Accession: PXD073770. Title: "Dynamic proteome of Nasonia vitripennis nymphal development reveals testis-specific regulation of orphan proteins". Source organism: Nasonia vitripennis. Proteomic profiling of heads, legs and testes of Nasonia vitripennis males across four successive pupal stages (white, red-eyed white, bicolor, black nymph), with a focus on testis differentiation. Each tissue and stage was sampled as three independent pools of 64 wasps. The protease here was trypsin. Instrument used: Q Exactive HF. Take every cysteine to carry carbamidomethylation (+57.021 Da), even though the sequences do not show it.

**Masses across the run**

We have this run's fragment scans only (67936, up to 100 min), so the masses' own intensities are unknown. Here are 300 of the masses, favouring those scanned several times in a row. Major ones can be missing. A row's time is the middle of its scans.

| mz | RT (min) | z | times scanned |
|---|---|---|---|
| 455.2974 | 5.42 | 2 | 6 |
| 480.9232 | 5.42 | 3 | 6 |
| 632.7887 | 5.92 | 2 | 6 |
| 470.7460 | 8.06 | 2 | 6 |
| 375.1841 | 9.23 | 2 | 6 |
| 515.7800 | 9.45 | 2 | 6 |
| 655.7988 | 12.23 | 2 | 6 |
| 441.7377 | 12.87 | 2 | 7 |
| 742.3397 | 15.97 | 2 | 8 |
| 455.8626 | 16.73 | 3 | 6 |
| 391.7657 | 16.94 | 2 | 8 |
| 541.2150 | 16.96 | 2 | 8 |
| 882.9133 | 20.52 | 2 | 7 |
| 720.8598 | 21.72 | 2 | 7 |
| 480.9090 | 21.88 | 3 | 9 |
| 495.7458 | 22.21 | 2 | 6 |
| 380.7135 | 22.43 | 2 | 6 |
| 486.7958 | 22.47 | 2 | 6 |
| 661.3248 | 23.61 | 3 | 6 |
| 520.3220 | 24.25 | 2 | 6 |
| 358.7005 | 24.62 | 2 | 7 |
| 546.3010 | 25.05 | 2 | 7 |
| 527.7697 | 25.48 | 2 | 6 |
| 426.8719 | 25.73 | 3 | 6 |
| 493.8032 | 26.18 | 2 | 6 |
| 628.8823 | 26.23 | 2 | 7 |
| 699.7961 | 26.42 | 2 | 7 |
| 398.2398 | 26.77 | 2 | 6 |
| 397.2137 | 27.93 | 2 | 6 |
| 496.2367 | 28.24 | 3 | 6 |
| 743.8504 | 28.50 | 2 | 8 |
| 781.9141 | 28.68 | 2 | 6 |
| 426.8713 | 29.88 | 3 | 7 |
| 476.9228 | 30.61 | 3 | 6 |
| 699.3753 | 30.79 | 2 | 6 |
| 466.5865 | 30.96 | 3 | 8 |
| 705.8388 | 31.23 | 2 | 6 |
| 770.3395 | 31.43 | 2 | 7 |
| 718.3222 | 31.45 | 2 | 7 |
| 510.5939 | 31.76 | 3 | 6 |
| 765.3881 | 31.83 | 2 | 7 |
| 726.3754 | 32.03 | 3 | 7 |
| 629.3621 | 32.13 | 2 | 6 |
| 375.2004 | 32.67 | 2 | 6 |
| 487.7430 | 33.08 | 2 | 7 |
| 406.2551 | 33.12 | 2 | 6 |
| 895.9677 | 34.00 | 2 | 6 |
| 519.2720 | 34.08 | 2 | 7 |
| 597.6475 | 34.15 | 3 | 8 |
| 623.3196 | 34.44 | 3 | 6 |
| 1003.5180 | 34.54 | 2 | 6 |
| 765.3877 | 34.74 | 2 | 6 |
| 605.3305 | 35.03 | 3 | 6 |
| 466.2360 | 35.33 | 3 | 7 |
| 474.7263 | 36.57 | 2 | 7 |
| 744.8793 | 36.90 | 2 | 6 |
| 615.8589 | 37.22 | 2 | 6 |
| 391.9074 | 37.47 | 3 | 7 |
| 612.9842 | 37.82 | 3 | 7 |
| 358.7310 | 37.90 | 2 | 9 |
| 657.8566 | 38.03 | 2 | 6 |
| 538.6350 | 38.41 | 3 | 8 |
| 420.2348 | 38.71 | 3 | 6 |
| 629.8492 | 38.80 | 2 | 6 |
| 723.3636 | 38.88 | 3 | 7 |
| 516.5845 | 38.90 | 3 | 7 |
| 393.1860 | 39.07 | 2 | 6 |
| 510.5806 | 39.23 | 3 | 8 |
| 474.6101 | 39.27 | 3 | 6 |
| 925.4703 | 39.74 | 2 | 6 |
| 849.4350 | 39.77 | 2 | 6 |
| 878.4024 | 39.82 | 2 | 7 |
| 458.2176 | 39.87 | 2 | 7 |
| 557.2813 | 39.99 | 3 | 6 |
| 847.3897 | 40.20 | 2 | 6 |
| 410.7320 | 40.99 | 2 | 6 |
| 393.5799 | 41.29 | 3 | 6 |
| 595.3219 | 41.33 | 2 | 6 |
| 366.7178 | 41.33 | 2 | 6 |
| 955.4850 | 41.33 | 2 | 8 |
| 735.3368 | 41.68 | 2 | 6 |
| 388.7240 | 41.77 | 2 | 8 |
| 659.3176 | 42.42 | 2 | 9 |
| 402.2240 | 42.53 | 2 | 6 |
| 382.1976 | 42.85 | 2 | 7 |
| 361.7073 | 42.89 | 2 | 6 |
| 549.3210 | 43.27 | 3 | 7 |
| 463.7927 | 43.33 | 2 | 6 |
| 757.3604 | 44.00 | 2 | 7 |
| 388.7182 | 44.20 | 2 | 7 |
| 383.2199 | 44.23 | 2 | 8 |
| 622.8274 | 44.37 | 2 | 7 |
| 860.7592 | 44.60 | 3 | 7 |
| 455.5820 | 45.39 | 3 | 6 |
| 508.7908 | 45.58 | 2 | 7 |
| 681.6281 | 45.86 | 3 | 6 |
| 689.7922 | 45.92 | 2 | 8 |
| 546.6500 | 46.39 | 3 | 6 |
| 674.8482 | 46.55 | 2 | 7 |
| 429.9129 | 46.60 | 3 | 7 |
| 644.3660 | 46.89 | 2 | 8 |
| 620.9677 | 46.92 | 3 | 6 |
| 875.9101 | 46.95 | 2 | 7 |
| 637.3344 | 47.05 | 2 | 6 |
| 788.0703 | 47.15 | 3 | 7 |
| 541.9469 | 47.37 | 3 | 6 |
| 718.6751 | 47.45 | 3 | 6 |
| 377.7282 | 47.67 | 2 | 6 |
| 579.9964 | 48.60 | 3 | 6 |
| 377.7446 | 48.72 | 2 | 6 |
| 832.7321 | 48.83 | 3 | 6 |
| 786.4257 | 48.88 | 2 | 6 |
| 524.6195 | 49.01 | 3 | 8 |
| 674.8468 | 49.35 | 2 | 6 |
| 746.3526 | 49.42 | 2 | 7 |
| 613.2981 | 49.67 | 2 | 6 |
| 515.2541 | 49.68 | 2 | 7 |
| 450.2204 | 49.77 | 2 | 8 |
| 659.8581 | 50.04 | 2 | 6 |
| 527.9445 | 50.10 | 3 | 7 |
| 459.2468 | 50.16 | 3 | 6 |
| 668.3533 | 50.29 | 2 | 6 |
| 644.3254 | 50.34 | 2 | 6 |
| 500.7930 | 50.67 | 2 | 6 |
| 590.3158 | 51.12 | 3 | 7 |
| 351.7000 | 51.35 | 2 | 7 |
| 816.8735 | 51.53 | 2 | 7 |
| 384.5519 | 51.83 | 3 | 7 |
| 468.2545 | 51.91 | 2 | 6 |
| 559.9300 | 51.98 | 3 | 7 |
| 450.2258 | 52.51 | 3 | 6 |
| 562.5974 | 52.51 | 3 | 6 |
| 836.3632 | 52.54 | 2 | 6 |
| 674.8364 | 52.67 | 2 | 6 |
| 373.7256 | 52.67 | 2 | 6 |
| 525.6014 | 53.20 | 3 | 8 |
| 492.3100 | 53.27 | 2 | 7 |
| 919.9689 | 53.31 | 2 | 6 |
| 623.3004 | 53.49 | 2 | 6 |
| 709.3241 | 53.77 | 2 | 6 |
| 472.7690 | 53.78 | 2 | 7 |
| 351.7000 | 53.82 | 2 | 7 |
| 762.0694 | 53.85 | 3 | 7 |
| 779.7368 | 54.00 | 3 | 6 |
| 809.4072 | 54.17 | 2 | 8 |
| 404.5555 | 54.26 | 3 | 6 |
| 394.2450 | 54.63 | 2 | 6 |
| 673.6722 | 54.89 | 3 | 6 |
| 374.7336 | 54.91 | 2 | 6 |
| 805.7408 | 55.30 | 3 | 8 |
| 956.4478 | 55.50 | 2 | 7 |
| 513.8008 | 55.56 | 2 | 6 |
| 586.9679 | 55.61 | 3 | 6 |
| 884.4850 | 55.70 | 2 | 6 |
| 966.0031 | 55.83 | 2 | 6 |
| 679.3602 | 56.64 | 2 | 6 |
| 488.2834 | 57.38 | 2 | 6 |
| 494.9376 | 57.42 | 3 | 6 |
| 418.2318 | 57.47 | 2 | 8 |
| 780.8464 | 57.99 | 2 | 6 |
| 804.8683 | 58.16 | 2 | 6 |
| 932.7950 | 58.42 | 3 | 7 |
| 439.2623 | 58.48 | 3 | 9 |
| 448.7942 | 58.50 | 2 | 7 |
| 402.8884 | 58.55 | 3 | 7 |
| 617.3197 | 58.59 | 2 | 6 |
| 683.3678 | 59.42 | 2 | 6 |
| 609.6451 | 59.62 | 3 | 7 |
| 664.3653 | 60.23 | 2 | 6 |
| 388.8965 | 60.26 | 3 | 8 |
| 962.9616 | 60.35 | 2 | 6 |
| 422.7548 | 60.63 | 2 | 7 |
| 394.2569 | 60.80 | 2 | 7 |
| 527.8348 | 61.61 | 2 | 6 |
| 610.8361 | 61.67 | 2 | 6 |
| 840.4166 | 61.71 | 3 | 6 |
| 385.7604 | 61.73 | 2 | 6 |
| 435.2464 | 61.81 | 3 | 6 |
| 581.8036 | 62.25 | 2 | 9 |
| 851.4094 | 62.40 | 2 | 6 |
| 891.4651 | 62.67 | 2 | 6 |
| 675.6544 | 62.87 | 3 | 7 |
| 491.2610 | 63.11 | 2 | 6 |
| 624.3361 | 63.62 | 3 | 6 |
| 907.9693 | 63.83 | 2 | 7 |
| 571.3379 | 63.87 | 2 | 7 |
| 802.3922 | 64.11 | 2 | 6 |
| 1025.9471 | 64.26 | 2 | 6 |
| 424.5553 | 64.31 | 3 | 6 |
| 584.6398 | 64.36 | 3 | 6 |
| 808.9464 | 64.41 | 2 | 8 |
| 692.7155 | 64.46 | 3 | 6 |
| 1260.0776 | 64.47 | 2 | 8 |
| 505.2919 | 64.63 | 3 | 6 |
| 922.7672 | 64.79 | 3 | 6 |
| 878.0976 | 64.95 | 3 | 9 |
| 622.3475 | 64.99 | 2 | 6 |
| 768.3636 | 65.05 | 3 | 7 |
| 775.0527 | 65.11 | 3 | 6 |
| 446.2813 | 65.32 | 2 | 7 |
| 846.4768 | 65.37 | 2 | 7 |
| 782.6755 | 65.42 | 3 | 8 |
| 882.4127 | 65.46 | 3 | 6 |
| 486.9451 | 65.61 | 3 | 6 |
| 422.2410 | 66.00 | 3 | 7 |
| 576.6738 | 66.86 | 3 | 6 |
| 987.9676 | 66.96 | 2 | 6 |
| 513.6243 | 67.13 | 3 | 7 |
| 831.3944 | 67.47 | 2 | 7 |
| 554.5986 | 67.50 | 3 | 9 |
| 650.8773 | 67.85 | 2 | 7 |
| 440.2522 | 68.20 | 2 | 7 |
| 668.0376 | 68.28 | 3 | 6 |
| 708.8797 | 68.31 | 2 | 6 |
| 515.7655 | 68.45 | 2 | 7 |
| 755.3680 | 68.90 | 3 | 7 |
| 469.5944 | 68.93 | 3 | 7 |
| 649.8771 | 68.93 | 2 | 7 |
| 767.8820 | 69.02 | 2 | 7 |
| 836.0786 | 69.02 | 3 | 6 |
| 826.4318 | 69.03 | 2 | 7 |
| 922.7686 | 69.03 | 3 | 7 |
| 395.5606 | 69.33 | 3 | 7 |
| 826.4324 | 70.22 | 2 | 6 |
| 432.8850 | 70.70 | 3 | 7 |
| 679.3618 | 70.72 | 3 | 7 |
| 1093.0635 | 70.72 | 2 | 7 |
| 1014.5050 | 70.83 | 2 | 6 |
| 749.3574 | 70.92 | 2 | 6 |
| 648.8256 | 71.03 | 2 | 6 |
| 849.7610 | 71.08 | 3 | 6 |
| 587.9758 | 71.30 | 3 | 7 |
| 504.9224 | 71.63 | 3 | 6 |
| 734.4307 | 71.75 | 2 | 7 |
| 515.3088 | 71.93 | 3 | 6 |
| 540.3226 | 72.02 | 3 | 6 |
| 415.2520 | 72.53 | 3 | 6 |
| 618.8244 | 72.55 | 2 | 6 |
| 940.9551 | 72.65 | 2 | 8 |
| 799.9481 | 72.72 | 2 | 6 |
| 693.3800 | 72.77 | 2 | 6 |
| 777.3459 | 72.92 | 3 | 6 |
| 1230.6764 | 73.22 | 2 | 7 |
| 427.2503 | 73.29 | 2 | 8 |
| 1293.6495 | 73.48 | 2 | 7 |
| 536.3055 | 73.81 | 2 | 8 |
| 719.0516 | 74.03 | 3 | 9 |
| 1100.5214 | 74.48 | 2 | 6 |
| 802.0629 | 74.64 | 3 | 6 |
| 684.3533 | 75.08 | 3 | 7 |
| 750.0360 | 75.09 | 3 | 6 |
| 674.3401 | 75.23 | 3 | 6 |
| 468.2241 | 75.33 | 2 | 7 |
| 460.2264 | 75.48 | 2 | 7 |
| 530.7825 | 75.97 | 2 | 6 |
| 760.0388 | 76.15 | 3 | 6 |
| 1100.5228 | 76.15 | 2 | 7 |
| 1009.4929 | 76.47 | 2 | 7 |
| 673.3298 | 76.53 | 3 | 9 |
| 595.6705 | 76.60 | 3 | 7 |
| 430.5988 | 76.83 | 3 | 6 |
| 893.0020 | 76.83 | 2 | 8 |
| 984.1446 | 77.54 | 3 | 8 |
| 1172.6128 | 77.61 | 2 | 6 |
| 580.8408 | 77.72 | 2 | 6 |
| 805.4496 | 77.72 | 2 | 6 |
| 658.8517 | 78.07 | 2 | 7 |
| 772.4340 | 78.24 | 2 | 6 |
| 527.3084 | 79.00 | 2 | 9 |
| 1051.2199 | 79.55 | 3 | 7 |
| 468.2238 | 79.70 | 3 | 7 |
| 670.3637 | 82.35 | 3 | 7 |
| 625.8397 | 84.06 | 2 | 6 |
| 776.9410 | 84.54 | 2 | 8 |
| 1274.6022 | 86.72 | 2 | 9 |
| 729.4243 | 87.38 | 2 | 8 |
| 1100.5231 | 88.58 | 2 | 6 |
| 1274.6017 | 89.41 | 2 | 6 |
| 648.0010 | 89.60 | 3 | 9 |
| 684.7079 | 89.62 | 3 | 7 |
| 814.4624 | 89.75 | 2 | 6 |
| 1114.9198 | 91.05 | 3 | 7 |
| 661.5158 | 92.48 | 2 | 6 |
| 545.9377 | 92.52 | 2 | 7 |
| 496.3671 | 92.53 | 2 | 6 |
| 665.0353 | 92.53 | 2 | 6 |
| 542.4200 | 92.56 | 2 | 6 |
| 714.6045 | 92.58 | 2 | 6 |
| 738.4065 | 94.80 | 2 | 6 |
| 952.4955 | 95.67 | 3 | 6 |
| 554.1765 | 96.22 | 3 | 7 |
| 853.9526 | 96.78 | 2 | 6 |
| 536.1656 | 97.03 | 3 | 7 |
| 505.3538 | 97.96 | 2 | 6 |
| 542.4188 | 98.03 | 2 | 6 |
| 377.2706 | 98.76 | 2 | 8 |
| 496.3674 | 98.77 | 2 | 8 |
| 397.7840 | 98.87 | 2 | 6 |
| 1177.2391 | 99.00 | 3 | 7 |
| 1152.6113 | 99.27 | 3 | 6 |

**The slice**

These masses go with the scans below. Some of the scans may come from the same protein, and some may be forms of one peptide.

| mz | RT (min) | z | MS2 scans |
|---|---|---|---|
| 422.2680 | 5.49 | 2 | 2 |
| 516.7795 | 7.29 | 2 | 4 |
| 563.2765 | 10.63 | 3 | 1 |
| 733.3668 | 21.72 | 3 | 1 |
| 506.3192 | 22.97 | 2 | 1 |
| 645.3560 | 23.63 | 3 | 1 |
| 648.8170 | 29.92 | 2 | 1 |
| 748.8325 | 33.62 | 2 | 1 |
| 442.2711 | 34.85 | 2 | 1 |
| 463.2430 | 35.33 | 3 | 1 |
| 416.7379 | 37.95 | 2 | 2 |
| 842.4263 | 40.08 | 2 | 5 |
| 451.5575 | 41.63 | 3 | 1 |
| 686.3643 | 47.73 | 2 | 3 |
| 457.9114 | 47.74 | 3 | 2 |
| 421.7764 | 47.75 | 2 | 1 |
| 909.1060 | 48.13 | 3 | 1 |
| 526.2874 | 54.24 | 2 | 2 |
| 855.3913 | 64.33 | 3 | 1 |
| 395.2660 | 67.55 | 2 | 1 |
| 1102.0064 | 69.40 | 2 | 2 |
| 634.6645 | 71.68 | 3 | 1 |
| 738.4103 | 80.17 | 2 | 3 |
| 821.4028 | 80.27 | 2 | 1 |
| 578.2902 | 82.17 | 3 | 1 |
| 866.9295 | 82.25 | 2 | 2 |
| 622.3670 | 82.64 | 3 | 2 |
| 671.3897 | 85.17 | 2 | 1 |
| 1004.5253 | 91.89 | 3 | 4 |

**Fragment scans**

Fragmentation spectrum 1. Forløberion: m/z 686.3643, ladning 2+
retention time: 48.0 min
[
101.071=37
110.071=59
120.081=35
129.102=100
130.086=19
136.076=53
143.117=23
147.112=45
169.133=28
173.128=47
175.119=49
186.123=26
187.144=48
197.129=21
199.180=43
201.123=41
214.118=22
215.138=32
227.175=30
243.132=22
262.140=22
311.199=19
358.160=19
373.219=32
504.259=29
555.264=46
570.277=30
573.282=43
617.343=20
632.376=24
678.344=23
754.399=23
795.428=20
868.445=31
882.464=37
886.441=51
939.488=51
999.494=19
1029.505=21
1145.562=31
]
Annotation:
| m/z | ion |
|---|---|
| 175.119 | y1 +R |
| 373.219 | y3 +PT |
| 504.259 | y4 +M |
| 617.343 | y5 +L |
| 754.399 | y6 +H |
| 868.445 | y7 +N |
| 1145.562 | y9 +NY |
| 573.282 | y9²⁺ |
| 227.175 | b2 +IL |
| 199.180 | a2 |
| 110.071 | imm(H) |
| 136.076 | imm(Y) |
Likeliest peptide: ILNYNHLMPTR
How sure: 99%

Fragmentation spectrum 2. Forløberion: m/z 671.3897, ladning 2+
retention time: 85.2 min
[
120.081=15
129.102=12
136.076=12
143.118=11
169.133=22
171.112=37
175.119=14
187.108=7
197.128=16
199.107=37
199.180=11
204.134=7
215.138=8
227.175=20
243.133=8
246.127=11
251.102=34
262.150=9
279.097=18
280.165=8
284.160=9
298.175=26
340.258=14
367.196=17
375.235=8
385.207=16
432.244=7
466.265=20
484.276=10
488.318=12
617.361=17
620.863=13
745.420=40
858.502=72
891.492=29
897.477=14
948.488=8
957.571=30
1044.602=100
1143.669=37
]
Annotation:
| m/z | ion |
|---|---|
| 175.119 | y1 +R |
| 262.150 | y2 +S |
| 375.235 | y3 +L |
| 488.318 | y4 +L |
| 617.361 | y5 +E |
| 745.420 | y6 +Q |
| 858.502 | y7 +L |
| 957.571 | y8 +V |
| 1044.602 | y9 +S |
| 1143.669 | y10 +V |
| 620.863 | y11²⁺ +P |
| 199.107 | b2 +TP |
| 298.175 | b3 +V |
| 385.207 | b4 +S |
| 484.276 | b5 +V |
| 280.165 | b3-H2O |
| 367.196 | b4-H2O |
| 466.265 | b5-H2O |
| 171.112 | a2 |
| 169.133 | int. PV-CO |
| 187.108 | int. VS |
| 197.128 | int. PV |
| 199.180 | int. LL-CO |
| 215.138 | int. EL-CO |
| 227.175 | int. LL |
| 243.133 | int. EL |
| 284.160 | int. PVS |
Likeliest peptide: TPVSVLQELLSR
How sure: 99%

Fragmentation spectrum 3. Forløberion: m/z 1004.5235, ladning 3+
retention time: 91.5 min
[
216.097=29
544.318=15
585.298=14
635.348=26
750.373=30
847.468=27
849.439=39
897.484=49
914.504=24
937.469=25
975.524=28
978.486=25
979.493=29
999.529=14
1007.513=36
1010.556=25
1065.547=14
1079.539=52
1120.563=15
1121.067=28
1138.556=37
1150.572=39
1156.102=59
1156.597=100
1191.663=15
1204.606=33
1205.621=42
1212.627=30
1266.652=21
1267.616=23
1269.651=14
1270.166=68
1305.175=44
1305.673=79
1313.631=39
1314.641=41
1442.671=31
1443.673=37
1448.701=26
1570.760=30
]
Annotation: no ion series assigned
Likeliest peptide: unknown
Seems to contain ions of: LASQANIAQVLSELKEYATEVDVDFVR (3+, m/z 1003.52): b6 585.298, y5 635.348, y6 750.373, b9 897.484, y8 978.486, y9 1079.539, y10 1150.572, y11 1313.631, y12 1442.671

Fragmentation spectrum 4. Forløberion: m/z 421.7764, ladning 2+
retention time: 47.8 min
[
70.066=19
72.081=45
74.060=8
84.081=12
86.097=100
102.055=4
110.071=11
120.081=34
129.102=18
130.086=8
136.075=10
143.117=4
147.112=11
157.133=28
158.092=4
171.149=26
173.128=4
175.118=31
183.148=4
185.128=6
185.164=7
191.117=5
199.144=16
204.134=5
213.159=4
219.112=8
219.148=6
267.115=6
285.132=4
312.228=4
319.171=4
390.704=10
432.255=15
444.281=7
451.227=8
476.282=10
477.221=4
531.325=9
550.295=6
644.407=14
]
Annotation:
| m/z | ion |
|---|---|
| 175.118 | y1 +R |
| 319.171 | y3 +SG |
| 432.255 | y4 +L |
| 531.325 | y5 +V |
| 644.407 | y6 +L |
| 199.144 | b2 +VV |
| 312.228 | b3 +L |
| 158.092 | y1-NH3 |
| 171.149 | a2 |
| 185.164 | int. VL-CO |
| 213.159 | int. VL |
| 72.081 | imm(V) |
| 86.097 | imm(L/I) |
Likeliest peptide: VVLVLSGR
How sure: 99%

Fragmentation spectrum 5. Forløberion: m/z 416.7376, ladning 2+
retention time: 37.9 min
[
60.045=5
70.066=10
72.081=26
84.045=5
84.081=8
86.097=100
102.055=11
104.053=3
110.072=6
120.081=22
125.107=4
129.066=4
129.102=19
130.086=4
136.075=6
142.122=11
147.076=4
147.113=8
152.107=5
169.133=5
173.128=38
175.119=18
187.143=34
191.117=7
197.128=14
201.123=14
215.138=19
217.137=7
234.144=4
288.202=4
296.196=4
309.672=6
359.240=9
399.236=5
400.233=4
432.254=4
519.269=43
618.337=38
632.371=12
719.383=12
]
Annotation:
| m/z | ion |
|---|---|
| 175.119 | y1 +R |
| 288.202 | y2 +L |
| 359.240 | y3 +A |
| 519.269 | y4 +C |
| 618.337 | y5 +V |
| 309.672 | y5²⁺ |
| 719.383 | y6 +T |
| 215.138 | b2 +LT |
| 197.128 | b2-H2O |
| 296.196 | b3-H2O |
| 187.143 | a2 |
| 173.128 | int. TV-CO |
| 201.123 | int. TV |
| 72.081 | imm(V) |
| 86.097 | imm(L/I) |
Likeliest peptide: LTVCALR
How sure: 99%

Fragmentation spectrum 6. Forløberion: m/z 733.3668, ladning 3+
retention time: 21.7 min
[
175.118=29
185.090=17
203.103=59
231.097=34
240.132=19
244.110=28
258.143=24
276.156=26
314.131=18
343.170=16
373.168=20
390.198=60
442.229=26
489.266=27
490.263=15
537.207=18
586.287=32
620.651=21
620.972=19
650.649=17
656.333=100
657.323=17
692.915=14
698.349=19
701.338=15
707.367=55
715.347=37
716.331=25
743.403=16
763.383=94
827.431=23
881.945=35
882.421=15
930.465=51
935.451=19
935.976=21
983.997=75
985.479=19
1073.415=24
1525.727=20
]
Annotation:
| m/z | ion |
|---|---|
| 175.118 | y1 +R |
| 743.403 | y6 |
| 763.383 | y13²⁺ |
| 827.431 | y14²⁺ +K |
| 983.997 | y17²⁺ +PSE |
| 656.333 | y17³⁺ |
| 231.097 | b2 +TE |
| 657.323 | y11-H2O²⁺ |
| 203.103 | a2 |
| 314.131 | int. EPS |
| 373.168 | int. EDK |
| 442.229 | int. PSEK |
Likeliest peptide: TEPSEKPPSEEDKQNVINR as its M+1 isotope
How sure: 90%

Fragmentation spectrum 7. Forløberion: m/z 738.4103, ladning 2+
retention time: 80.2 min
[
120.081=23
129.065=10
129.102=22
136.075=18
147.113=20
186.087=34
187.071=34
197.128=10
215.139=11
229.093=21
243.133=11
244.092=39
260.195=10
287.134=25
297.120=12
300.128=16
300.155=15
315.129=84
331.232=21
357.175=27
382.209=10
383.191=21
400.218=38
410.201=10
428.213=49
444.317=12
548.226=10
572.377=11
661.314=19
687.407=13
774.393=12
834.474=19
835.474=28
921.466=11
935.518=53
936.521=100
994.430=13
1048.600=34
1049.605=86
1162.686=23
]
Annotation:
| m/z | ion |
|---|---|
| 147.113 | y1 +K |
| 260.195 | y2 +L |
| 331.232 | y3 +A |
| 444.317 | y4 +L |
| 572.377 | y5 +Q |
| 687.407 | y6 +D |
| 834.474 | y7 +F |
| 935.518 | y8 +T |
| 1048.600 | y9 +I |
| 129.065 | b2 +AG |
| 186.087 | b3 +G |
| 315.129 | b4 +E |
| 428.213 | b5 +I |
| 129.102 | y1-H2O |
| 297.120 | b4-H2O |
| 410.201 | b5-H2O |
| 287.134 | a4 |
| 400.218 | a5 |
| 244.092 | int. GGE |
| 300.155 | int. GEI |
| 357.175 | int. DQL |
| 120.081 | imm(F) |
Likeliest peptide: AGGEIITFDQLALK
How sure: 99%

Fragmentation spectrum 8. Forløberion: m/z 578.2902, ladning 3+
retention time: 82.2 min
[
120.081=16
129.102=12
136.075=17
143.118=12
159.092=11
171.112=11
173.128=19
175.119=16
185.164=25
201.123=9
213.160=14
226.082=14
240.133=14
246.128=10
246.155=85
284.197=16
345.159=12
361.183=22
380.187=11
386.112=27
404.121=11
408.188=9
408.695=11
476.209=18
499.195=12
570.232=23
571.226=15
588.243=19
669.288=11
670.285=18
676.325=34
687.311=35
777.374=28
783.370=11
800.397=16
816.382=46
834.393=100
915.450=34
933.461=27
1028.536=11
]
Annotation:
| m/z | ion |
|---|---|
| 175.119 | y1 +R |
| 246.155 | y2 +A |
| 361.183 | y3 +D |
| 476.209 | y4 +D |
| 676.325 | y6 +VT |
| 777.374 | y7 +T |
| 834.393 | y8 +G |
| 933.461 | y9 +V |
| 404.121 | b3 +ENC |
| 588.243 | b5 +IA |
| 687.311 | b6 +V |
| 800.397 | b7 +I |
| 380.187 | y7-H2O²⁺ |
| 816.382 | y8-H2O |
| 408.695 | y8-H2O²⁺ |
| 915.450 | y9-H2O |
| 1028.536 | y10-H2O |
| 226.082 | b2-H2O |
| 386.112 | b3-H2O |
| 499.195 | b4-H2O |
| 570.232 | b5-H2O |
| 670.285 | b6-NH3 |
| 783.370 | b7-NH3 |
| 143.118 | int. AV-CO |
| 171.112 | int. AV |
| 173.128 | int. TV-CO |
| 185.164 | int. VI-CO |
| 201.123 | int. TV |
| 213.160 | int. VI |
| 284.197 | int. IAV |
| 345.159 | int. CIA |
Likeliest peptide: ENCIAVIVGTVTDDAR
How sure: 99%

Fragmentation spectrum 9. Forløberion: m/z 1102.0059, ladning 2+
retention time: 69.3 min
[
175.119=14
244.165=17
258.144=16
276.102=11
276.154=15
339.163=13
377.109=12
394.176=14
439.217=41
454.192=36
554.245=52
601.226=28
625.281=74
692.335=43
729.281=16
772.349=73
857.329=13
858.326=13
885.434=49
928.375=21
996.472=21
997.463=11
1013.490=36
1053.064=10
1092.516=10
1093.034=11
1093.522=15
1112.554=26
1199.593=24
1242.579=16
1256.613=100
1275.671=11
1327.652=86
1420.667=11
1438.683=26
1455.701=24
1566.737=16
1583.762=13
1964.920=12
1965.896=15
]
Annotation: no ion series assigned
Likeliest peptide: unidentified

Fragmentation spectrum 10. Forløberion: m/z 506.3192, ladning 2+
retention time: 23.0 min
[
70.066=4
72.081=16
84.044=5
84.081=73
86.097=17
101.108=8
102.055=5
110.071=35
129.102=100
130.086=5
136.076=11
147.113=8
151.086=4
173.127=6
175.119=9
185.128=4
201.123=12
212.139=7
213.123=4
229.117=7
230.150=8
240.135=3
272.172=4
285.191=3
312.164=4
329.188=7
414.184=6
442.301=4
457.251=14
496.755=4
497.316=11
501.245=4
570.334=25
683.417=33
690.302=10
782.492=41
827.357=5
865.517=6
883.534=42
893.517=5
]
Annotation:
| m/z | ion |
|---|---|
| 175.119 | y1 +R |
| 272.172 | y2 +P |
| 329.188 | y3 +G |
| 457.251 | y4 +Q |
| 570.334 | y5 +I |
| 683.417 | y6 +L |
| 782.492 | y7 +V |
| 883.534 | y8 +T |
| 230.150 | b2 +KT |
| 442.301 | b4 +VL |
| 312.164 | y3-NH3 |
| 865.517 | y8-H2O |
| 212.139 | b2-H2O |
| 213.123 | b2-NH3 |
| 101.108 | a1 |
| 497.316 | p-H2O²⁺ |
| 173.127 | int. TV-CO |
| 201.123 | int. TV |
| 70.066 | imm(P) |
| 72.081 | imm(V) |
| 84.044 | imm(Q-NH3) |
| 84.081 | imm(K-NH3) |
| 86.097 | imm(L/I) |
Likeliest peptide: KTVLIQGPR
How sure: 99%

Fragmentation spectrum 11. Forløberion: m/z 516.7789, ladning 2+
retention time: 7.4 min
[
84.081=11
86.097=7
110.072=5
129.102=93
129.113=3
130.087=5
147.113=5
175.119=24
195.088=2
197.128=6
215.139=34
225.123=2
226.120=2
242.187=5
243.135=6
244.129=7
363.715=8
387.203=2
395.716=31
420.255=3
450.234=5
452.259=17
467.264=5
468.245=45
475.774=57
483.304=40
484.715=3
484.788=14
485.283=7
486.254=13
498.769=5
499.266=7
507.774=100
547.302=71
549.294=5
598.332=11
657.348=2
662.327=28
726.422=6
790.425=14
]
Annotation:
| m/z | ion |
|---|---|
| 175.119 | y1 +R |
| 547.302 | y4 +PM[Oxidation]K |
| 662.327 | y5 +D |
| 790.425 | y6 +K |
| 395.716 | y6²⁺ |
| 452.259 | y7²⁺ +L |
| 243.135 | b2 +EL |
| 486.254 | b4 +KD |
| 483.304 | y4-CH4SO |
| 598.332 | y5-CH4SO |
| 726.422 | y6-CH4SO |
| 363.715 | y6-CH4SO²⁺ |
| 387.203 | y6-NH3²⁺ |
| 420.255 | y7-CH4SO²⁺ |
| 225.123 | b2-H2O |
| 468.245 | b4-H2O |
| 215.139 | a2 |
| 507.774 | p-H2O²⁺ |
| 242.187 | int. LK |
| 244.129 | int. KD |
| 84.081 | imm(K-NH3) |
| 86.097 | imm(L/I) |
| 129.113 | imm(R) |
Likeliest peptide: ELKDPM[Oxidation]KR
How sure: 99%

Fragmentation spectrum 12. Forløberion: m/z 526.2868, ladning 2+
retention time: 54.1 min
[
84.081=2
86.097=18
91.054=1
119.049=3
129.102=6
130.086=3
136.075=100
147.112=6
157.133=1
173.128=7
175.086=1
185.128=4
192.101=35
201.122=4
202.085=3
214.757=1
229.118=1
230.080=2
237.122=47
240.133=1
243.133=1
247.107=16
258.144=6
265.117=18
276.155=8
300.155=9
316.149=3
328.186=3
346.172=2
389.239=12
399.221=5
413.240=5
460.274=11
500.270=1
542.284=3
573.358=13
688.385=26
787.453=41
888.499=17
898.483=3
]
Annotation:
| m/z | ion |
|---|---|
| 147.112 | y1 +K |
| 276.155 | y2 +E |
| 389.239 | y3 +L |
| 460.274 | y4 +A |
| 573.358 | y5 +L |
| 688.385 | y6 +D |
| 787.453 | y7 +V |
| 888.499 | y8 +T |
| 265.117 | b2 +YT |
| 129.102 | y1-H2O |
| 130.086 | y1-NH3 |
| 258.144 | y2-H2O |
| 247.107 | b2-H2O |
| 346.172 | b3-H2O |
| 237.122 | a2 |
| 157.133 | int. LA-CO |
| 173.128 | int. TV-CO |
| 185.128 | int. LA |
| 201.122 | int. TV |
| 229.118 | int. DL |
| 243.133 | int. LE |
| 300.155 | int. DLA |
| 316.149 | int. TVD |
| 328.186 | int. VDL |
| 399.221 | int. VDLA |
| 413.240 | int. DLAL |
| 84.081 | imm(K-NH3) |
| 86.097 | imm(L/I) |
| 136.075 | imm(Y) |
Likeliest peptide: YTVDLALEK
How sure: 99%

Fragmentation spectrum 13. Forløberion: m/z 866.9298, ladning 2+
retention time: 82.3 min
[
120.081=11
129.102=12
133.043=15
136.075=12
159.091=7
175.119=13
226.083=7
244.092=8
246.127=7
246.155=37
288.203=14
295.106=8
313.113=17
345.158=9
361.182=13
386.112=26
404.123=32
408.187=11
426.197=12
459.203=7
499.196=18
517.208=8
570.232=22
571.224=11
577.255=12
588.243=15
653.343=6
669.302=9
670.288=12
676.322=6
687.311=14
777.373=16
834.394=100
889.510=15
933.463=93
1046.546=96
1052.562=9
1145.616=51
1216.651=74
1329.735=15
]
The same neutral mass as scan 8, at another charge and at about the same time. Shared peaks include scan 8's b6, y1, y2, y3, y6, y7, y8 and y9.
Annotation:
| m/z | ion |
|---|---|
| 175.119 | y1 +R |
| 246.155 | y2 +A |
| 361.182 | y3 +D |
| 577.255 | y5 +TD |
| 676.322 | y6 +V |
| 777.373 | y7 +T |
| 834.394 | y8 +G |
| 933.463 | y9 +V |
| 1046.546 | y10 +I |
| 1145.616 | y11 +V |
| 1216.651 | y12 +A |
| 1329.735 | y13 +I |
| 244.092 | b2 +EN |
| 404.123 | b3 +C |
| 517.208 | b4 +I |
| 588.243 | b5 +A |
| 687.311 | b6 +V |
| 226.083 | b2-H2O |
| 386.112 | b3-H2O |
| 499.196 | b4-H2O |
| 570.232 | b5-H2O |
| 669.302 | b6-H2O |
| 670.288 | b6-NH3 |
| 345.158 | int. CIA |
| 459.203 | int. NCIA |
| 133.043 | imm(C(cam)) |
Likeliest peptide: ENCIAVIVGTVTDDAR
How sure: 99%

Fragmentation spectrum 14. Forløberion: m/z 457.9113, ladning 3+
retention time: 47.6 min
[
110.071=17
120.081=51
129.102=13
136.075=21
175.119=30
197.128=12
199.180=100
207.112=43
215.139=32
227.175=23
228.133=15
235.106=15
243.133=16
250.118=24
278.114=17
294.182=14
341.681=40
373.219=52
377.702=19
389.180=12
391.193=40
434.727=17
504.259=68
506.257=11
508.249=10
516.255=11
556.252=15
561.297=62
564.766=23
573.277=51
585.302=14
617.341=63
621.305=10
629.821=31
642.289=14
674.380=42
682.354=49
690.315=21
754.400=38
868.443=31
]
The same neutral mass as scan 1, at another charge and at about the same time. Shared peaks include scan 1's b2, y1, y3, y4, y5, y6, y7 and y9²⁺.
Annotation:
| m/z | ion |
|---|---|
| 175.119 | y1 +R |
| 373.219 | y3 +PT |
| 504.259 | y4 +M |
| 617.341 | y5 +L |
| 754.400 | y6 +H |
| 377.702 | y6²⁺ |
| 868.443 | y7 +N |
| 434.727 | y7²⁺ |
| 516.255 | y8²⁺ +Y |
| 573.277 | y9²⁺ +N |
| 629.821 | y10²⁺ +L |
| 227.175 | b2 +IL |
| 564.766 | y9-NH3²⁺ |
| 621.305 | y10-NH3²⁺ |
| 199.180 | a2 |
| 228.133 | int. LN |
| 250.118 | int. NY-CO |
| 278.114 | int. NY |
| 110.071 | imm(H) |
| 136.075 | imm(Y) |
Likeliest peptide: ILNYNHLMPTR
How sure: 99%

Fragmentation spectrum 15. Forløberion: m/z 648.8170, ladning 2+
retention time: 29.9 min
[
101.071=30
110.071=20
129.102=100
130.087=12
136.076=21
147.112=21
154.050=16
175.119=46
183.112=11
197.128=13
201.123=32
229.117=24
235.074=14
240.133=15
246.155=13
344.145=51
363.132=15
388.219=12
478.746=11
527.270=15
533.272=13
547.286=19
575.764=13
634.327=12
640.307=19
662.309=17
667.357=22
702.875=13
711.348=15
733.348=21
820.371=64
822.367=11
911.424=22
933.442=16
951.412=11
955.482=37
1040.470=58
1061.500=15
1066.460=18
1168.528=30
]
Annotation:
| m/z | ion |
|---|---|
| 175.119 | y1 +R |
| 711.348 | y5 |
| 911.424 | y7 +AE |
| 1040.470 | y8 +E |
| 1168.528 | y9 +Q |
| 575.764 | y9-H2O²⁺ |
| 240.133 | b2-NH3 |
| 640.307 | p-NH3²⁺ |
| 101.071 | imm(Q) |
| 136.076 | imm(Y) |
Likeliest peptide: KQEAEMEYLR
How sure: 99%
Looks chimeric with: LDDMSADTAEAR (2+, m/z 647.78): b2 229.117, y2 246.155, b3 344.145, y5 547.286, y6 662.309, y7 733.348, y9 951.412

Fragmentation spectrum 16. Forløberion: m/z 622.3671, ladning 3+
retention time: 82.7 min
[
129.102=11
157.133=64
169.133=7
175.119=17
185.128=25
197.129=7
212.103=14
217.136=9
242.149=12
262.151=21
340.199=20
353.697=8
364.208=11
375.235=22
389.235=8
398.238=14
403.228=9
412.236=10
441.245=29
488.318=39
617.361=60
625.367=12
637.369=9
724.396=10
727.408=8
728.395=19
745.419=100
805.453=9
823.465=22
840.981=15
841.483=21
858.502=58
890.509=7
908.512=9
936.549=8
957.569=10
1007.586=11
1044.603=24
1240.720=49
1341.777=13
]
Against scan 2, this peptide measures about 523.31 Da heavier. Recurring here: that scan's y2, y3, y4, y5, y6, y7, y8 and y9. Shifted by that mass: that scan's b4 to 908.512 (b9 here), b5 to 1007.586 (b10 here).
Annotation:
| m/z | ion |
|---|---|
| 175.119 | y1 +R |
| 262.151 | y2 +S |
| 375.235 | y3 +L |
| 488.318 | y4 +L |
| 617.361 | y5 +E |
| 745.419 | y6 +Q |
| 858.502 | y7 +L |
| 957.569 | y8 +V |
| 1044.603 | y9 +S |
| 1240.720 | y11 +PV |
| 1341.777 | y12 +T |
| 840.981 | y15²⁺ +PNK |
| 185.128 | b2 +AL |
| 625.367 | b6 |
| 908.512 | b9 +PVS |
| 1007.586 | b10 +V |
| 727.408 | y6-H2O |
| 728.395 | y6-NH3 |
| 364.208 | y6-H2O²⁺ |
| 841.483 | y7-NH3 |
| 890.509 | b9-H2O |
| 157.133 | a2 |
| 169.133 | int. PV-CO |
| 197.129 | int. PV |
| 212.103 | int. PN |
| 242.149 | int. LQ |
| 340.199 | int. PNK |
| 441.245 | int. PNKT |
| 637.369 | int. PNKTPV |
Likeliest peptide: ALPNKTPVSVLQELLSR
How sure: 99%

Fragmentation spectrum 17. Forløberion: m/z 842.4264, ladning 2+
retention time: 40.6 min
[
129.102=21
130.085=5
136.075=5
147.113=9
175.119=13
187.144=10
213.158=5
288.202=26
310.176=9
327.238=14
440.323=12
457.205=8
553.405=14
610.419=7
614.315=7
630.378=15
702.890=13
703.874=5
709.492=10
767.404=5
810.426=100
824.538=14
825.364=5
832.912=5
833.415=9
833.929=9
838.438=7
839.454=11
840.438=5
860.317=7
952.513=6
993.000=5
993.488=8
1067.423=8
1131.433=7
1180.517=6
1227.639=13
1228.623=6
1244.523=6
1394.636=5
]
Annotation: no ion series assigned
Likeliest peptide: unassigned

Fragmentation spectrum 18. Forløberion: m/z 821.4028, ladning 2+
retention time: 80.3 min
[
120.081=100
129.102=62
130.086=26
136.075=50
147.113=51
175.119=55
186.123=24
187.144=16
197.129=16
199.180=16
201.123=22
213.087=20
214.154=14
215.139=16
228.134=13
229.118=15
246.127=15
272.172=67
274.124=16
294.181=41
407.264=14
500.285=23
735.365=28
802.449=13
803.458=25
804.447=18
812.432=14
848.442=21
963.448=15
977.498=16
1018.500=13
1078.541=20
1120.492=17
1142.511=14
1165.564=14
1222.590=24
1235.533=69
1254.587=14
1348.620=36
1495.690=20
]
Annotation:
| m/z | ion |
|---|---|
| 147.113 | y1 +K |
| 294.181 | y2 +F |
| 407.264 | y3 +L |
| 1142.511 | y9 |
| 500.285 | b4 |
| 1120.492 | b9 |
| 1235.533 | b10 +D |
| 1348.620 | b11 +L |
| 1495.690 | b12 +F |
| 129.102 | y1-H2O |
| 130.086 | y1-NH3 |
| 213.087 | b2-H2O |
| 120.081 | imm(F) |
Likeliest peptide: [Acetyl]-STLRPFTCDDLFK
How sure: 90%

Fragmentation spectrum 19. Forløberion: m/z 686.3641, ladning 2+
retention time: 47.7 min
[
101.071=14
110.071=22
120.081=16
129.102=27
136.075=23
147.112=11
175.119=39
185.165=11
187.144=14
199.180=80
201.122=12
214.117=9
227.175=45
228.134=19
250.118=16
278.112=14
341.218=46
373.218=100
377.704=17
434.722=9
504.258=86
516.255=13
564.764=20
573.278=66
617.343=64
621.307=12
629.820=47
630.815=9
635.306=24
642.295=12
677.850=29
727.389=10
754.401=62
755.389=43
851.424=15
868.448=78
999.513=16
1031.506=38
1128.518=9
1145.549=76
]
The same precursor as scan 1 and at about the same time. The peaks in common include that scan's y1, y3, y4, y5, y6, y7, y9 and y9²⁺.
Annotation:
| m/z | ion |
|---|---|
| 175.119 | y1 +R |
| 373.218 | y3 +PT |
| 504.258 | y4 +M |
| 617.343 | y5 +L |
| 754.401 | y6 +H |
| 377.704 | y6²⁺ |
| 868.448 | y7 +N |
| 434.722 | y7²⁺ |
| 1031.506 | y8 +Y |
| 516.255 | y8²⁺ |
| 1145.549 | y9 +N |
| 573.278 | y9²⁺ |
| 629.820 | y10²⁺ +L |
| 227.175 | b2 +IL |
| 341.218 | b3 +N |
| 755.389 | b6 +YNH |
| 999.513 | b8 +LM |
| 1128.518 | y9-NH3 |
| 564.764 | y9-NH3²⁺ |
| 621.307 | y10-NH3²⁺ |
| 199.180 | a2 |
| 727.389 | a6 |
| 677.850 | p-NH3²⁺ |
| 228.134 | int. LN |
| 250.118 | int. NY-CO |
| 278.112 | int. NY |
| 110.071 | imm(H) |
| 136.075 | imm(Y) |
Likeliest peptide: ILNYNHLMPTR
How sure: 99%

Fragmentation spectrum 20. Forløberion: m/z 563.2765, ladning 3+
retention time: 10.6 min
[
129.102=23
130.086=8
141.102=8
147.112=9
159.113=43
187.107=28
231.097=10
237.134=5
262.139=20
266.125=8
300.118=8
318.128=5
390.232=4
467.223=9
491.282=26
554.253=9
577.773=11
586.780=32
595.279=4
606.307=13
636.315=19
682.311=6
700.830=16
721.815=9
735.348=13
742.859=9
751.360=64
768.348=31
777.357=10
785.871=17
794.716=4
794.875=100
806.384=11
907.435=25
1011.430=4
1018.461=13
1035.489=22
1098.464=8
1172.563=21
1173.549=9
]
Annotation: no ion series assigned
Likeliest peptide: unidentified

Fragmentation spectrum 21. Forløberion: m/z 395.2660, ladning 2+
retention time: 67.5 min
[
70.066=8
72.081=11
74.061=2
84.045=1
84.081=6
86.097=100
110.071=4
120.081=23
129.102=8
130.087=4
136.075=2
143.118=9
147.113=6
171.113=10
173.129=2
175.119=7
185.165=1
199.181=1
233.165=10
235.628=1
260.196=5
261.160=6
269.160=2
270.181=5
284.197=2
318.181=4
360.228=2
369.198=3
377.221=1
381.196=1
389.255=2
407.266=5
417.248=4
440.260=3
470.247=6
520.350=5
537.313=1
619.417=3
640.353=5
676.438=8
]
Annotation:
| m/z | ion |
|---|---|
| 147.113 | y1 +K |
| 260.196 | y2 +I |
| 407.266 | y3 +F |
| 520.350 | y4 +L |
| 619.417 | y5 +V |
| 676.438 | y6 +G |
| 171.113 | b2 +LG |
| 270.181 | b3 +V |
| 129.102 | y1-H2O |
| 130.087 | y1-NH3 |
| 389.255 | y3-H2O |
| 143.118 | a2 |
| 233.165 | int. LF-CO |
| 261.160 | int. LF |
| 360.228 | int. VLF |
| 417.248 | int. GVLF |
| 72.081 | imm(V) |
| 84.081 | imm(K-NH3) |
| 86.097 | imm(L/I) |
| 120.081 | imm(F) |
Likeliest peptide: LGVLFIK
How sure: 99%

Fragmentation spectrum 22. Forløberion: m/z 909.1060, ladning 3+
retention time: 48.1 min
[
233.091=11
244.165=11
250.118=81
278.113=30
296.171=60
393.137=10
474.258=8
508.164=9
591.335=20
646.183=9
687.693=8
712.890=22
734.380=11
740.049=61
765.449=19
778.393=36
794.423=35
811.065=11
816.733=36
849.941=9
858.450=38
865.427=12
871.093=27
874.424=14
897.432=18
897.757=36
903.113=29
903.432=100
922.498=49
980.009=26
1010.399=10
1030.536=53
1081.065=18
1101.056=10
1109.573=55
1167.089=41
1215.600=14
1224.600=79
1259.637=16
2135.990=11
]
Annotation:
| m/z | ion |
|---|---|
| 591.335 | y4 |
| 296.171 | y4²⁺ |
| 474.258 | y8²⁺ |
| 712.890 | y13²⁺ |
| 794.423 | y14²⁺ +Y |
| 858.450 | y15²⁺ +Q |
| 922.498 | y16²⁺ +K |
| 980.009 | y17²⁺ +D |
| 1030.536 | y18²⁺ +T |
| 1081.065 | y19²⁺ +T |
| 1109.573 | y20²⁺ +G |
| 1167.089 | y21²⁺ +D |
| 778.393 | y21³⁺ |
| 1224.600 | y22²⁺ +D |
| 816.733 | y22³⁺ |
| 871.093 | y23³⁺ +Y |
| 278.113 | b2 +NY |
| 393.137 | b3 +D |
| 508.164 | b4 +D |
| 1010.399 | b9 |
| 849.941 | y15-NH3²⁺ |
| 1101.056 | y20-NH3²⁺ |
| 1215.600 | y22-H2O²⁺ |
| 250.118 | a2 |
| 903.432 | p-NH3³⁺ |
Likeliest peptide: NYDDGTTDKQYGHALVAGIDRYPR
How sure: 99%

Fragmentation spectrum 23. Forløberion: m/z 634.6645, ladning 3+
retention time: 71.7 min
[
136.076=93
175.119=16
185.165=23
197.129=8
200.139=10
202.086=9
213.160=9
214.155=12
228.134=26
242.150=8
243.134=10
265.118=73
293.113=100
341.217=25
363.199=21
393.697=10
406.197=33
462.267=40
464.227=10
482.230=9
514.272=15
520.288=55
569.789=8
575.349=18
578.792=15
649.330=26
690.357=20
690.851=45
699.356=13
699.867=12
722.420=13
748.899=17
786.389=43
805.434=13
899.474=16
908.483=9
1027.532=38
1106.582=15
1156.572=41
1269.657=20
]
Annotation:
| m/z | ion |
|---|---|
| 175.119 | y1 +R |
| 520.288 | y4 +PTF |
| 649.330 | y5 +E |
| 786.389 | y6 +H |
| 393.697 | y6²⁺ |
| 899.474 | y7 +I |
| 1027.532 | y9 +GA |
| 514.272 | y9²⁺ |
| 1156.572 | y10 +E |
| 578.792 | y10²⁺ |
| 1269.657 | y11 +I |
| 699.356 | y12²⁺ +Q |
| 748.899 | y13²⁺ +V |
| 805.434 | y14²⁺ +L |
| 293.113 | b2 +YE |
| 406.197 | b3 +L |
| 569.789 | y10-H2O²⁺ |
| 690.357 | y12-H2O²⁺ |
| 690.851 | y12-NH3²⁺ |
| 265.118 | a2 |
| 185.165 | int. LV-CO |
| 200.139 | int. VQ-CO |
| 213.160 | int. LV |
| 214.155 | int. QI-CO |
| 228.134 | int. VQ |
| 242.150 | int. QI |
| 243.134 | int. EL |
| 341.217 | int. LVQ |
| 136.076 | imm(Y) |
Likeliest peptide: YELVQIEGAIHEPTFR
How sure: 99%

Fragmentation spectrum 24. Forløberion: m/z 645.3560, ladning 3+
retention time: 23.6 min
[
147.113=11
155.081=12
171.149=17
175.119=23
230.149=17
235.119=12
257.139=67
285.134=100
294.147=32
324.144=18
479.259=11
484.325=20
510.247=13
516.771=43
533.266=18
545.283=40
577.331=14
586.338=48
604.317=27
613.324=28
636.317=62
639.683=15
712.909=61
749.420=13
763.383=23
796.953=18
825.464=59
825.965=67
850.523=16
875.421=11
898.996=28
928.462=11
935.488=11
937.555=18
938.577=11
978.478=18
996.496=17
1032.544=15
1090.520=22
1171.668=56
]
Annotation:
| m/z | ion |
|---|---|
| 175.119 | y1 +R |
| 484.325 | y4 +PLV |
| 850.523 | y7 +HTK |
| 937.555 | y8 +S |
| 1171.668 | y10 +PH |
| 586.338 | y10²⁺ |
| 712.909 | y13²⁺ +PGV |
| 796.953 | y15²⁺ +PA |
| 825.464 | y16²⁺ +G |
| 898.996 | y17²⁺ +F |
| 285.134 | b2 +HF |
| 510.247 | b5 +GPA |
| 763.383 | b8 +PGV |
| 577.331 | y10-H2O²⁺ |
| 324.144 | b3-H2O |
| 257.139 | a2 |
| 639.683 | p-NH3³⁺ |
| 155.081 | int. GP |
| 230.149 | int. TK |
| 235.119 | int. PH |
| 825.965 | y16²⁺+i |
Likeliest peptide: HFGPAPGVPHSHTKPLVR
How sure: 99%

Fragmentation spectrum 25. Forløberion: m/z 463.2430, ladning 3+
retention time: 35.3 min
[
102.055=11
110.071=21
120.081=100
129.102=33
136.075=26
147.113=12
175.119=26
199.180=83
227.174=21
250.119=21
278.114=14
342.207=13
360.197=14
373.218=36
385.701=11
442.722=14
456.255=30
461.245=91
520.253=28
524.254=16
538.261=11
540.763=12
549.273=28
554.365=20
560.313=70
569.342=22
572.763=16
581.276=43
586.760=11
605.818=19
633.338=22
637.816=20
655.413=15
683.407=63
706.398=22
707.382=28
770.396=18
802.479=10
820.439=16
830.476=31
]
Relative to scan 1, the neutral mass is about 15.99 Da heavier. The peaks in common include that scan's b2, y1 and y3. Shifted by that mass, divided by the ion's charge: scan 1's y4 to 520.253, y5 to 633.338, y6 to 770.396, y9²⁺ to 581.276.
Annotation:
| m/z | ion |
|---|---|
| 175.119 | y1 +R |
| 373.218 | y3 +PT |
| 520.253 | y4 +M[Oxidation] |
| 633.338 | y5 +L |
| 770.396 | y6 +H |
| 385.701 | y6²⁺ |
| 442.722 | y7²⁺ +N |
| 524.254 | y8²⁺ +Y |
| 581.276 | y9²⁺ +N |
| 637.816 | y10²⁺ +L |
| 227.174 | b2 +IL |
| 456.255 | y4-CH4SO |
| 569.342 | y5-CH4SO |
| 706.398 | y6-CH4SO |
| 820.439 | y7-CH4SO |
| 549.273 | y9-CH4SO²⁺ |
| 572.763 | y9-NH3²⁺ |
| 605.818 | y10-CH4SO²⁺ |
| 199.180 | a2 |
| 110.071 | imm(H) |
| 136.075 | imm(Y) |
Likeliest peptide: ILNYNHLM[Oxidation]PTR
How sure: 99%

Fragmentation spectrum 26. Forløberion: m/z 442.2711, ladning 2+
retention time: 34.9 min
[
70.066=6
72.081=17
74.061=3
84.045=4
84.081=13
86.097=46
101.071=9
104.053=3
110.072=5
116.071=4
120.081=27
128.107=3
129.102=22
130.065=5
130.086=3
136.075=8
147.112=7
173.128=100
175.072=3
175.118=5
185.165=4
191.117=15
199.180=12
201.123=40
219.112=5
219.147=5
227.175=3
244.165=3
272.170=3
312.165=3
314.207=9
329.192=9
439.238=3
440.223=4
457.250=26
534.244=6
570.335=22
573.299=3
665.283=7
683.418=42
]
Against scan 10, this peptide measures about 128.10 Da lighter. The peaks in common include scan 10's y1, y2, y3, y4, y5 and y6. Shifted by that mass: scan 10's b4 to 314.207 (b3 here).
Annotation:
| m/z | ion |
|---|---|
| 175.118 | y1 +R |
| 272.170 | y2 +P |
| 329.192 | y3 +G |
| 457.250 | y4 +Q |
| 570.335 | y5 +I |
| 683.418 | y6 +L |
| 201.123 | b2 +TV |
| 314.207 | b3 +L |
| 312.165 | y3-NH3 |
| 439.238 | y4-H2O |
| 440.223 | y4-NH3 |
| 74.061 | a1 |
| 173.128 | a2 |
| 199.180 | int. LI-CO |
| 227.175 | int. LI |
| 70.066 | imm(P) |
| 72.081 | imm(V) |
| 84.045 | imm(Q-NH3) |
| 86.097 | imm(L/I) |
| 101.071 | imm(Q) |
Likeliest peptide: TVLIQGPR
How sure: 99%

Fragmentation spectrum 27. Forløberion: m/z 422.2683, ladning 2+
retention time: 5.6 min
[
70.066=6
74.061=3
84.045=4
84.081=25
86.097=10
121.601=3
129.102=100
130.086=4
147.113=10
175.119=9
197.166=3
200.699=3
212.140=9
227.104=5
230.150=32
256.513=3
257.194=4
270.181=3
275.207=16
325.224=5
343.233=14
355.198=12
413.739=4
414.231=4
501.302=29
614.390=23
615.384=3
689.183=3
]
Annotation:
| m/z | ion |
|---|---|
| 147.113 | y1 +K |
| 275.207 | y2 +K |
| 501.302 | y4 +PE |
| 614.390 | y5 +L |
| 230.150 | b2 +TK |
| 343.233 | b3 +L |
| 129.102 | y1-H2O |
| 130.086 | y1-NH3 |
| 212.140 | b2-H2O |
| 325.224 | b3-H2O |
| 74.061 | a1 |
| 227.104 | int. PE |
| 355.198 | int. PEK |
| 70.066 | imm(P) |
| 84.045 | imm(E-H2O) |
| 84.081 | imm(K-NH3) |
| 86.097 | imm(L/I) |
Likeliest peptide: TKLPEKK
How sure: 95%

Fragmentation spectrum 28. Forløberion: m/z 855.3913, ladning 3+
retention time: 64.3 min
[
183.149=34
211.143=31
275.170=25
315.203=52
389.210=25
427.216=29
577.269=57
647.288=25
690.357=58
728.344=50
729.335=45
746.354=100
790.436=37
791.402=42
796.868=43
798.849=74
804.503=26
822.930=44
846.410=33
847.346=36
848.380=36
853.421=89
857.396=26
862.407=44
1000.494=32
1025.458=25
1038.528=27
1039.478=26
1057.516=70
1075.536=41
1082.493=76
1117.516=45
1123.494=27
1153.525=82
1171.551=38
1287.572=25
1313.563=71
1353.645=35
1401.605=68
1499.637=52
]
Annotation: no ion series assigned
Likeliest peptide: no peptide assigned

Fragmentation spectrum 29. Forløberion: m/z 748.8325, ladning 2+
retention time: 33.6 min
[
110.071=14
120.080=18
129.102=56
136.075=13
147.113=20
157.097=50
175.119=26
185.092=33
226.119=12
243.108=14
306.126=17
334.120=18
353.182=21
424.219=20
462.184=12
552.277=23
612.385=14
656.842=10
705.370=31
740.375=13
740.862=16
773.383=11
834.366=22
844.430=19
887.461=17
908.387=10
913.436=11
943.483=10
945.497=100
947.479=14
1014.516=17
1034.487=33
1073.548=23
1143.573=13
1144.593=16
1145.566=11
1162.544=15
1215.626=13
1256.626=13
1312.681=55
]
Annotation:
| m/z | ion |
|---|---|
| 175.119 | y1 +R |
| 834.366 | y7 |
| 1034.487 | y9 +SL |
| 1162.544 | y10 +Q |
| 334.120 | b2 +M[Oxidation]W |
| 462.184 | b3 +Q |
| 306.126 | a2 |
Likeliest peptide: M[Oxidation]WQSLQDTNSNR as its M+1 isotope
How sure: 50%
Other candidates: MW[Oxidation]QSLQDTNSNR as its M+1 isotope (confidence 10%)

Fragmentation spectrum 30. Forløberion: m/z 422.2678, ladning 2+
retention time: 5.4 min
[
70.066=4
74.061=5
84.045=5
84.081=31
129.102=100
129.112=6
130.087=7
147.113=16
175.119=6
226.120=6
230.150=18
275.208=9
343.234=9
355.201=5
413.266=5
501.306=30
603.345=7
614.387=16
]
The same precursor as scan 27 and at about the same time. Recurring here: scan 27's b2, b3, y1, y2, y4 and y5.
Annotation:
| m/z | ion |
|---|---|
| 147.113 | y1 +K |
| 275.208 | y2 +K |
| 501.306 | y4 +PE |
| 614.387 | y5 +L |
| 230.150 | b2 +TK |
| 343.234 | b3 +L |
| 129.102 | y1-H2O |
| 130.087 | y1-NH3 |
| 74.061 | a1 |
| 413.266 | p-H2O²⁺ |
| 70.066 | imm(P) |
| 84.045 | imm(E-H2O) |
| 84.081 | imm(K-NH3) |
Likeliest peptide: TKLPEKK
How sure: 98%

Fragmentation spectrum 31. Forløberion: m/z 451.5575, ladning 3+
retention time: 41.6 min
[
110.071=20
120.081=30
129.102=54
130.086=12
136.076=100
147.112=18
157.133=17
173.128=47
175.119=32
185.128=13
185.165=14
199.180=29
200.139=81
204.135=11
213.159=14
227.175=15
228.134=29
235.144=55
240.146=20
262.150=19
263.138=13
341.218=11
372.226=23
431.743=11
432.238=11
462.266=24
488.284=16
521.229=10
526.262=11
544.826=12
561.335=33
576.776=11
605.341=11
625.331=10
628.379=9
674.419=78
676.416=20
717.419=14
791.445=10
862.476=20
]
Annotation:
| m/z | ion |
|---|---|
| 175.119 | y1 +R |
| 526.262 | y4 +TSY |
| 625.331 | y5 +V |
| 576.776 | y10²⁺ |
| 173.128 | a2 |
| 110.071 | imm(H) |
| 120.081 | imm(F) |
| 136.076 | imm(Y) |
Likeliest peptide: SLGEFGHVTSYR
How sure: 90%
Looks chimeric with: YVLLAYKQPAGK (3+, m/z 450.93): y1 147.112, y2 204.135, b2 263.138, y4 372.226, y6 628.379, y7 791.445, y8 862.476

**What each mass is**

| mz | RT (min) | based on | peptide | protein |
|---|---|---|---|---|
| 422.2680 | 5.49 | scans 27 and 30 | TKLPEKK | OPA3-like protein CG13603 (A0A7M7LQM8) |
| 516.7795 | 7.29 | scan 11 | ELKDPM[Oxidation]KR | 60S ribosomal protein L27 (A0A7M7G4V9) |
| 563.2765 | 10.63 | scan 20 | unlabelled | - |
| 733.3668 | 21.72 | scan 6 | TEPSEKPPSEEDKQNVINR as its M+1 isotope | OPA3-like protein CG13603 (A0A7M7LQM8) |
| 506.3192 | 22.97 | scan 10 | KTVLIQGPR | Large ribosomal subunit protein eL18 (A0A7M7H1R7) |
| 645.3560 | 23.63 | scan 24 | HFGPAPGVPHSHTKPLVR | Large ribosomal subunit protein eL18 (A0A7M7H1R7) |
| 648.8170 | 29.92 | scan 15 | KQEAEMEYLR | OPA3-like protein CG13603 (A0A7M7LQM8) |
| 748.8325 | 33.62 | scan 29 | M[Oxidation]WQSLQDTNSNR as its M+1 isotope (only a guess) | DRBM domain-containing protein (A0A7M7IS27), if the peptide is right |
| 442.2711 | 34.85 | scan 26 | TVLIQGPR | Large ribosomal subunit protein eL18 (A0A7M7H1R7) |
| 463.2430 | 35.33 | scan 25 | ILNYNHLM[Oxidation]PTR | 60S ribosomal protein L27 (A0A7M7G4V9) |
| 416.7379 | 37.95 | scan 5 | LTVCALR | Large ribosomal subunit protein eL18 (A0A7M7H1R7) |
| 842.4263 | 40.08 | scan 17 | unlabelled | - |
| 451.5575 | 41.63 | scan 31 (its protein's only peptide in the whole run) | SLGEFGHVTSYR | Venom dipeptidyl peptidase 4 (A0A7M7IVT0) (rests on one peptide) |
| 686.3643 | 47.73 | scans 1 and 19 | ILNYNHLMPTR | 60S ribosomal protein L27 (A0A7M7G4V9) |
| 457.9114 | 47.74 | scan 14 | ILNYNHLMPTR | 60S ribosomal protein L27 (A0A7M7G4V9) |
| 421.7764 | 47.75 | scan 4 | VVLVLSGR | 60S ribosomal protein L27 (A0A7M7G4V9) |
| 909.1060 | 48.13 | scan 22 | NYDDGTTDKQYGHALVAGIDRYPR | 60S ribosomal protein L27 (A0A7M7G4V9) |
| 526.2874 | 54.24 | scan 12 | YTVDLALEK | 60S ribosomal protein L27 (A0A7M7G4V9) |
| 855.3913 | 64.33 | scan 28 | unlabelled | - |
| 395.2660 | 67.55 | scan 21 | LGVLFIK | OPA3-like protein CG13603 (A0A7M7LQM8) |
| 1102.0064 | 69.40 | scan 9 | unlabelled | - |
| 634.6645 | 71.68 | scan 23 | YELVQIEGAIHEPTFR | DRBM domain-containing protein (A0A7M7IS27) |
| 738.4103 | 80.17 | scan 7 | AGGEIITFDQLALK | Large ribosomal subunit protein eL18 (A0A7M7H1R7) |
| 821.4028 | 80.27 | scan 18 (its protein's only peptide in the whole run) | [Acetyl]-STLRPFTCDDLFK | N-alpha-acetyltransferase 20 (A0A7M7GEI6) (rests on one peptide) |
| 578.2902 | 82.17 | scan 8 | ENCIAVIVGTVTDDAR | Large ribosomal subunit protein eL18 (A0A7M7H1R7) |
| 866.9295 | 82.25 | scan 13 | ENCIAVIVGTVTDDAR | Large ribosomal subunit protein eL18 (A0A7M7H1R7) |
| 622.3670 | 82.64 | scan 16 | ALPNKTPVSVLQELLSR | DRBM domain-containing protein (A0A7M7IS27) |
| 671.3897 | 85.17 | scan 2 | TPVSVLQELLSR | DRBM domain-containing protein (A0A7M7IS27) |
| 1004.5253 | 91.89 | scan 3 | unlabelled | - |

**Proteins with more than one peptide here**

- Scans 1, 4, 11, 12, 14, 19, 22 and 25: 5 peptides of 60S ribosomal protein L27 (100114558, A0A7M7G4V9). These scans cover residues 10-17, 28-51, 74-93 and 98-105 of its 134 residues.
- Scans 2, 16 and 23: 3 peptides of DRBM domain-containing protein (A0A7M7IS27). These scans cover residues 72-88 and 95-110 of its 403 residues. Scan 29 may belong here too.
- Scans 5, 7, 8, 10, 13, 24 and 26: 6 peptides of Large ribosomal subunit protein eL18 (103315334, A0A7M7H1R7). These scans cover residues 76-91, 98-104, 116-129, 135-143 and 151-168 of its 188 residues.
- Scans 6, 15, 21, 27 and 30: 4 peptides of OPA3-like protein CG13603 (100118653, A0A7M7LQM8). These scans cover residues 11-17, 136-145 and 157-182 of its 198 residues.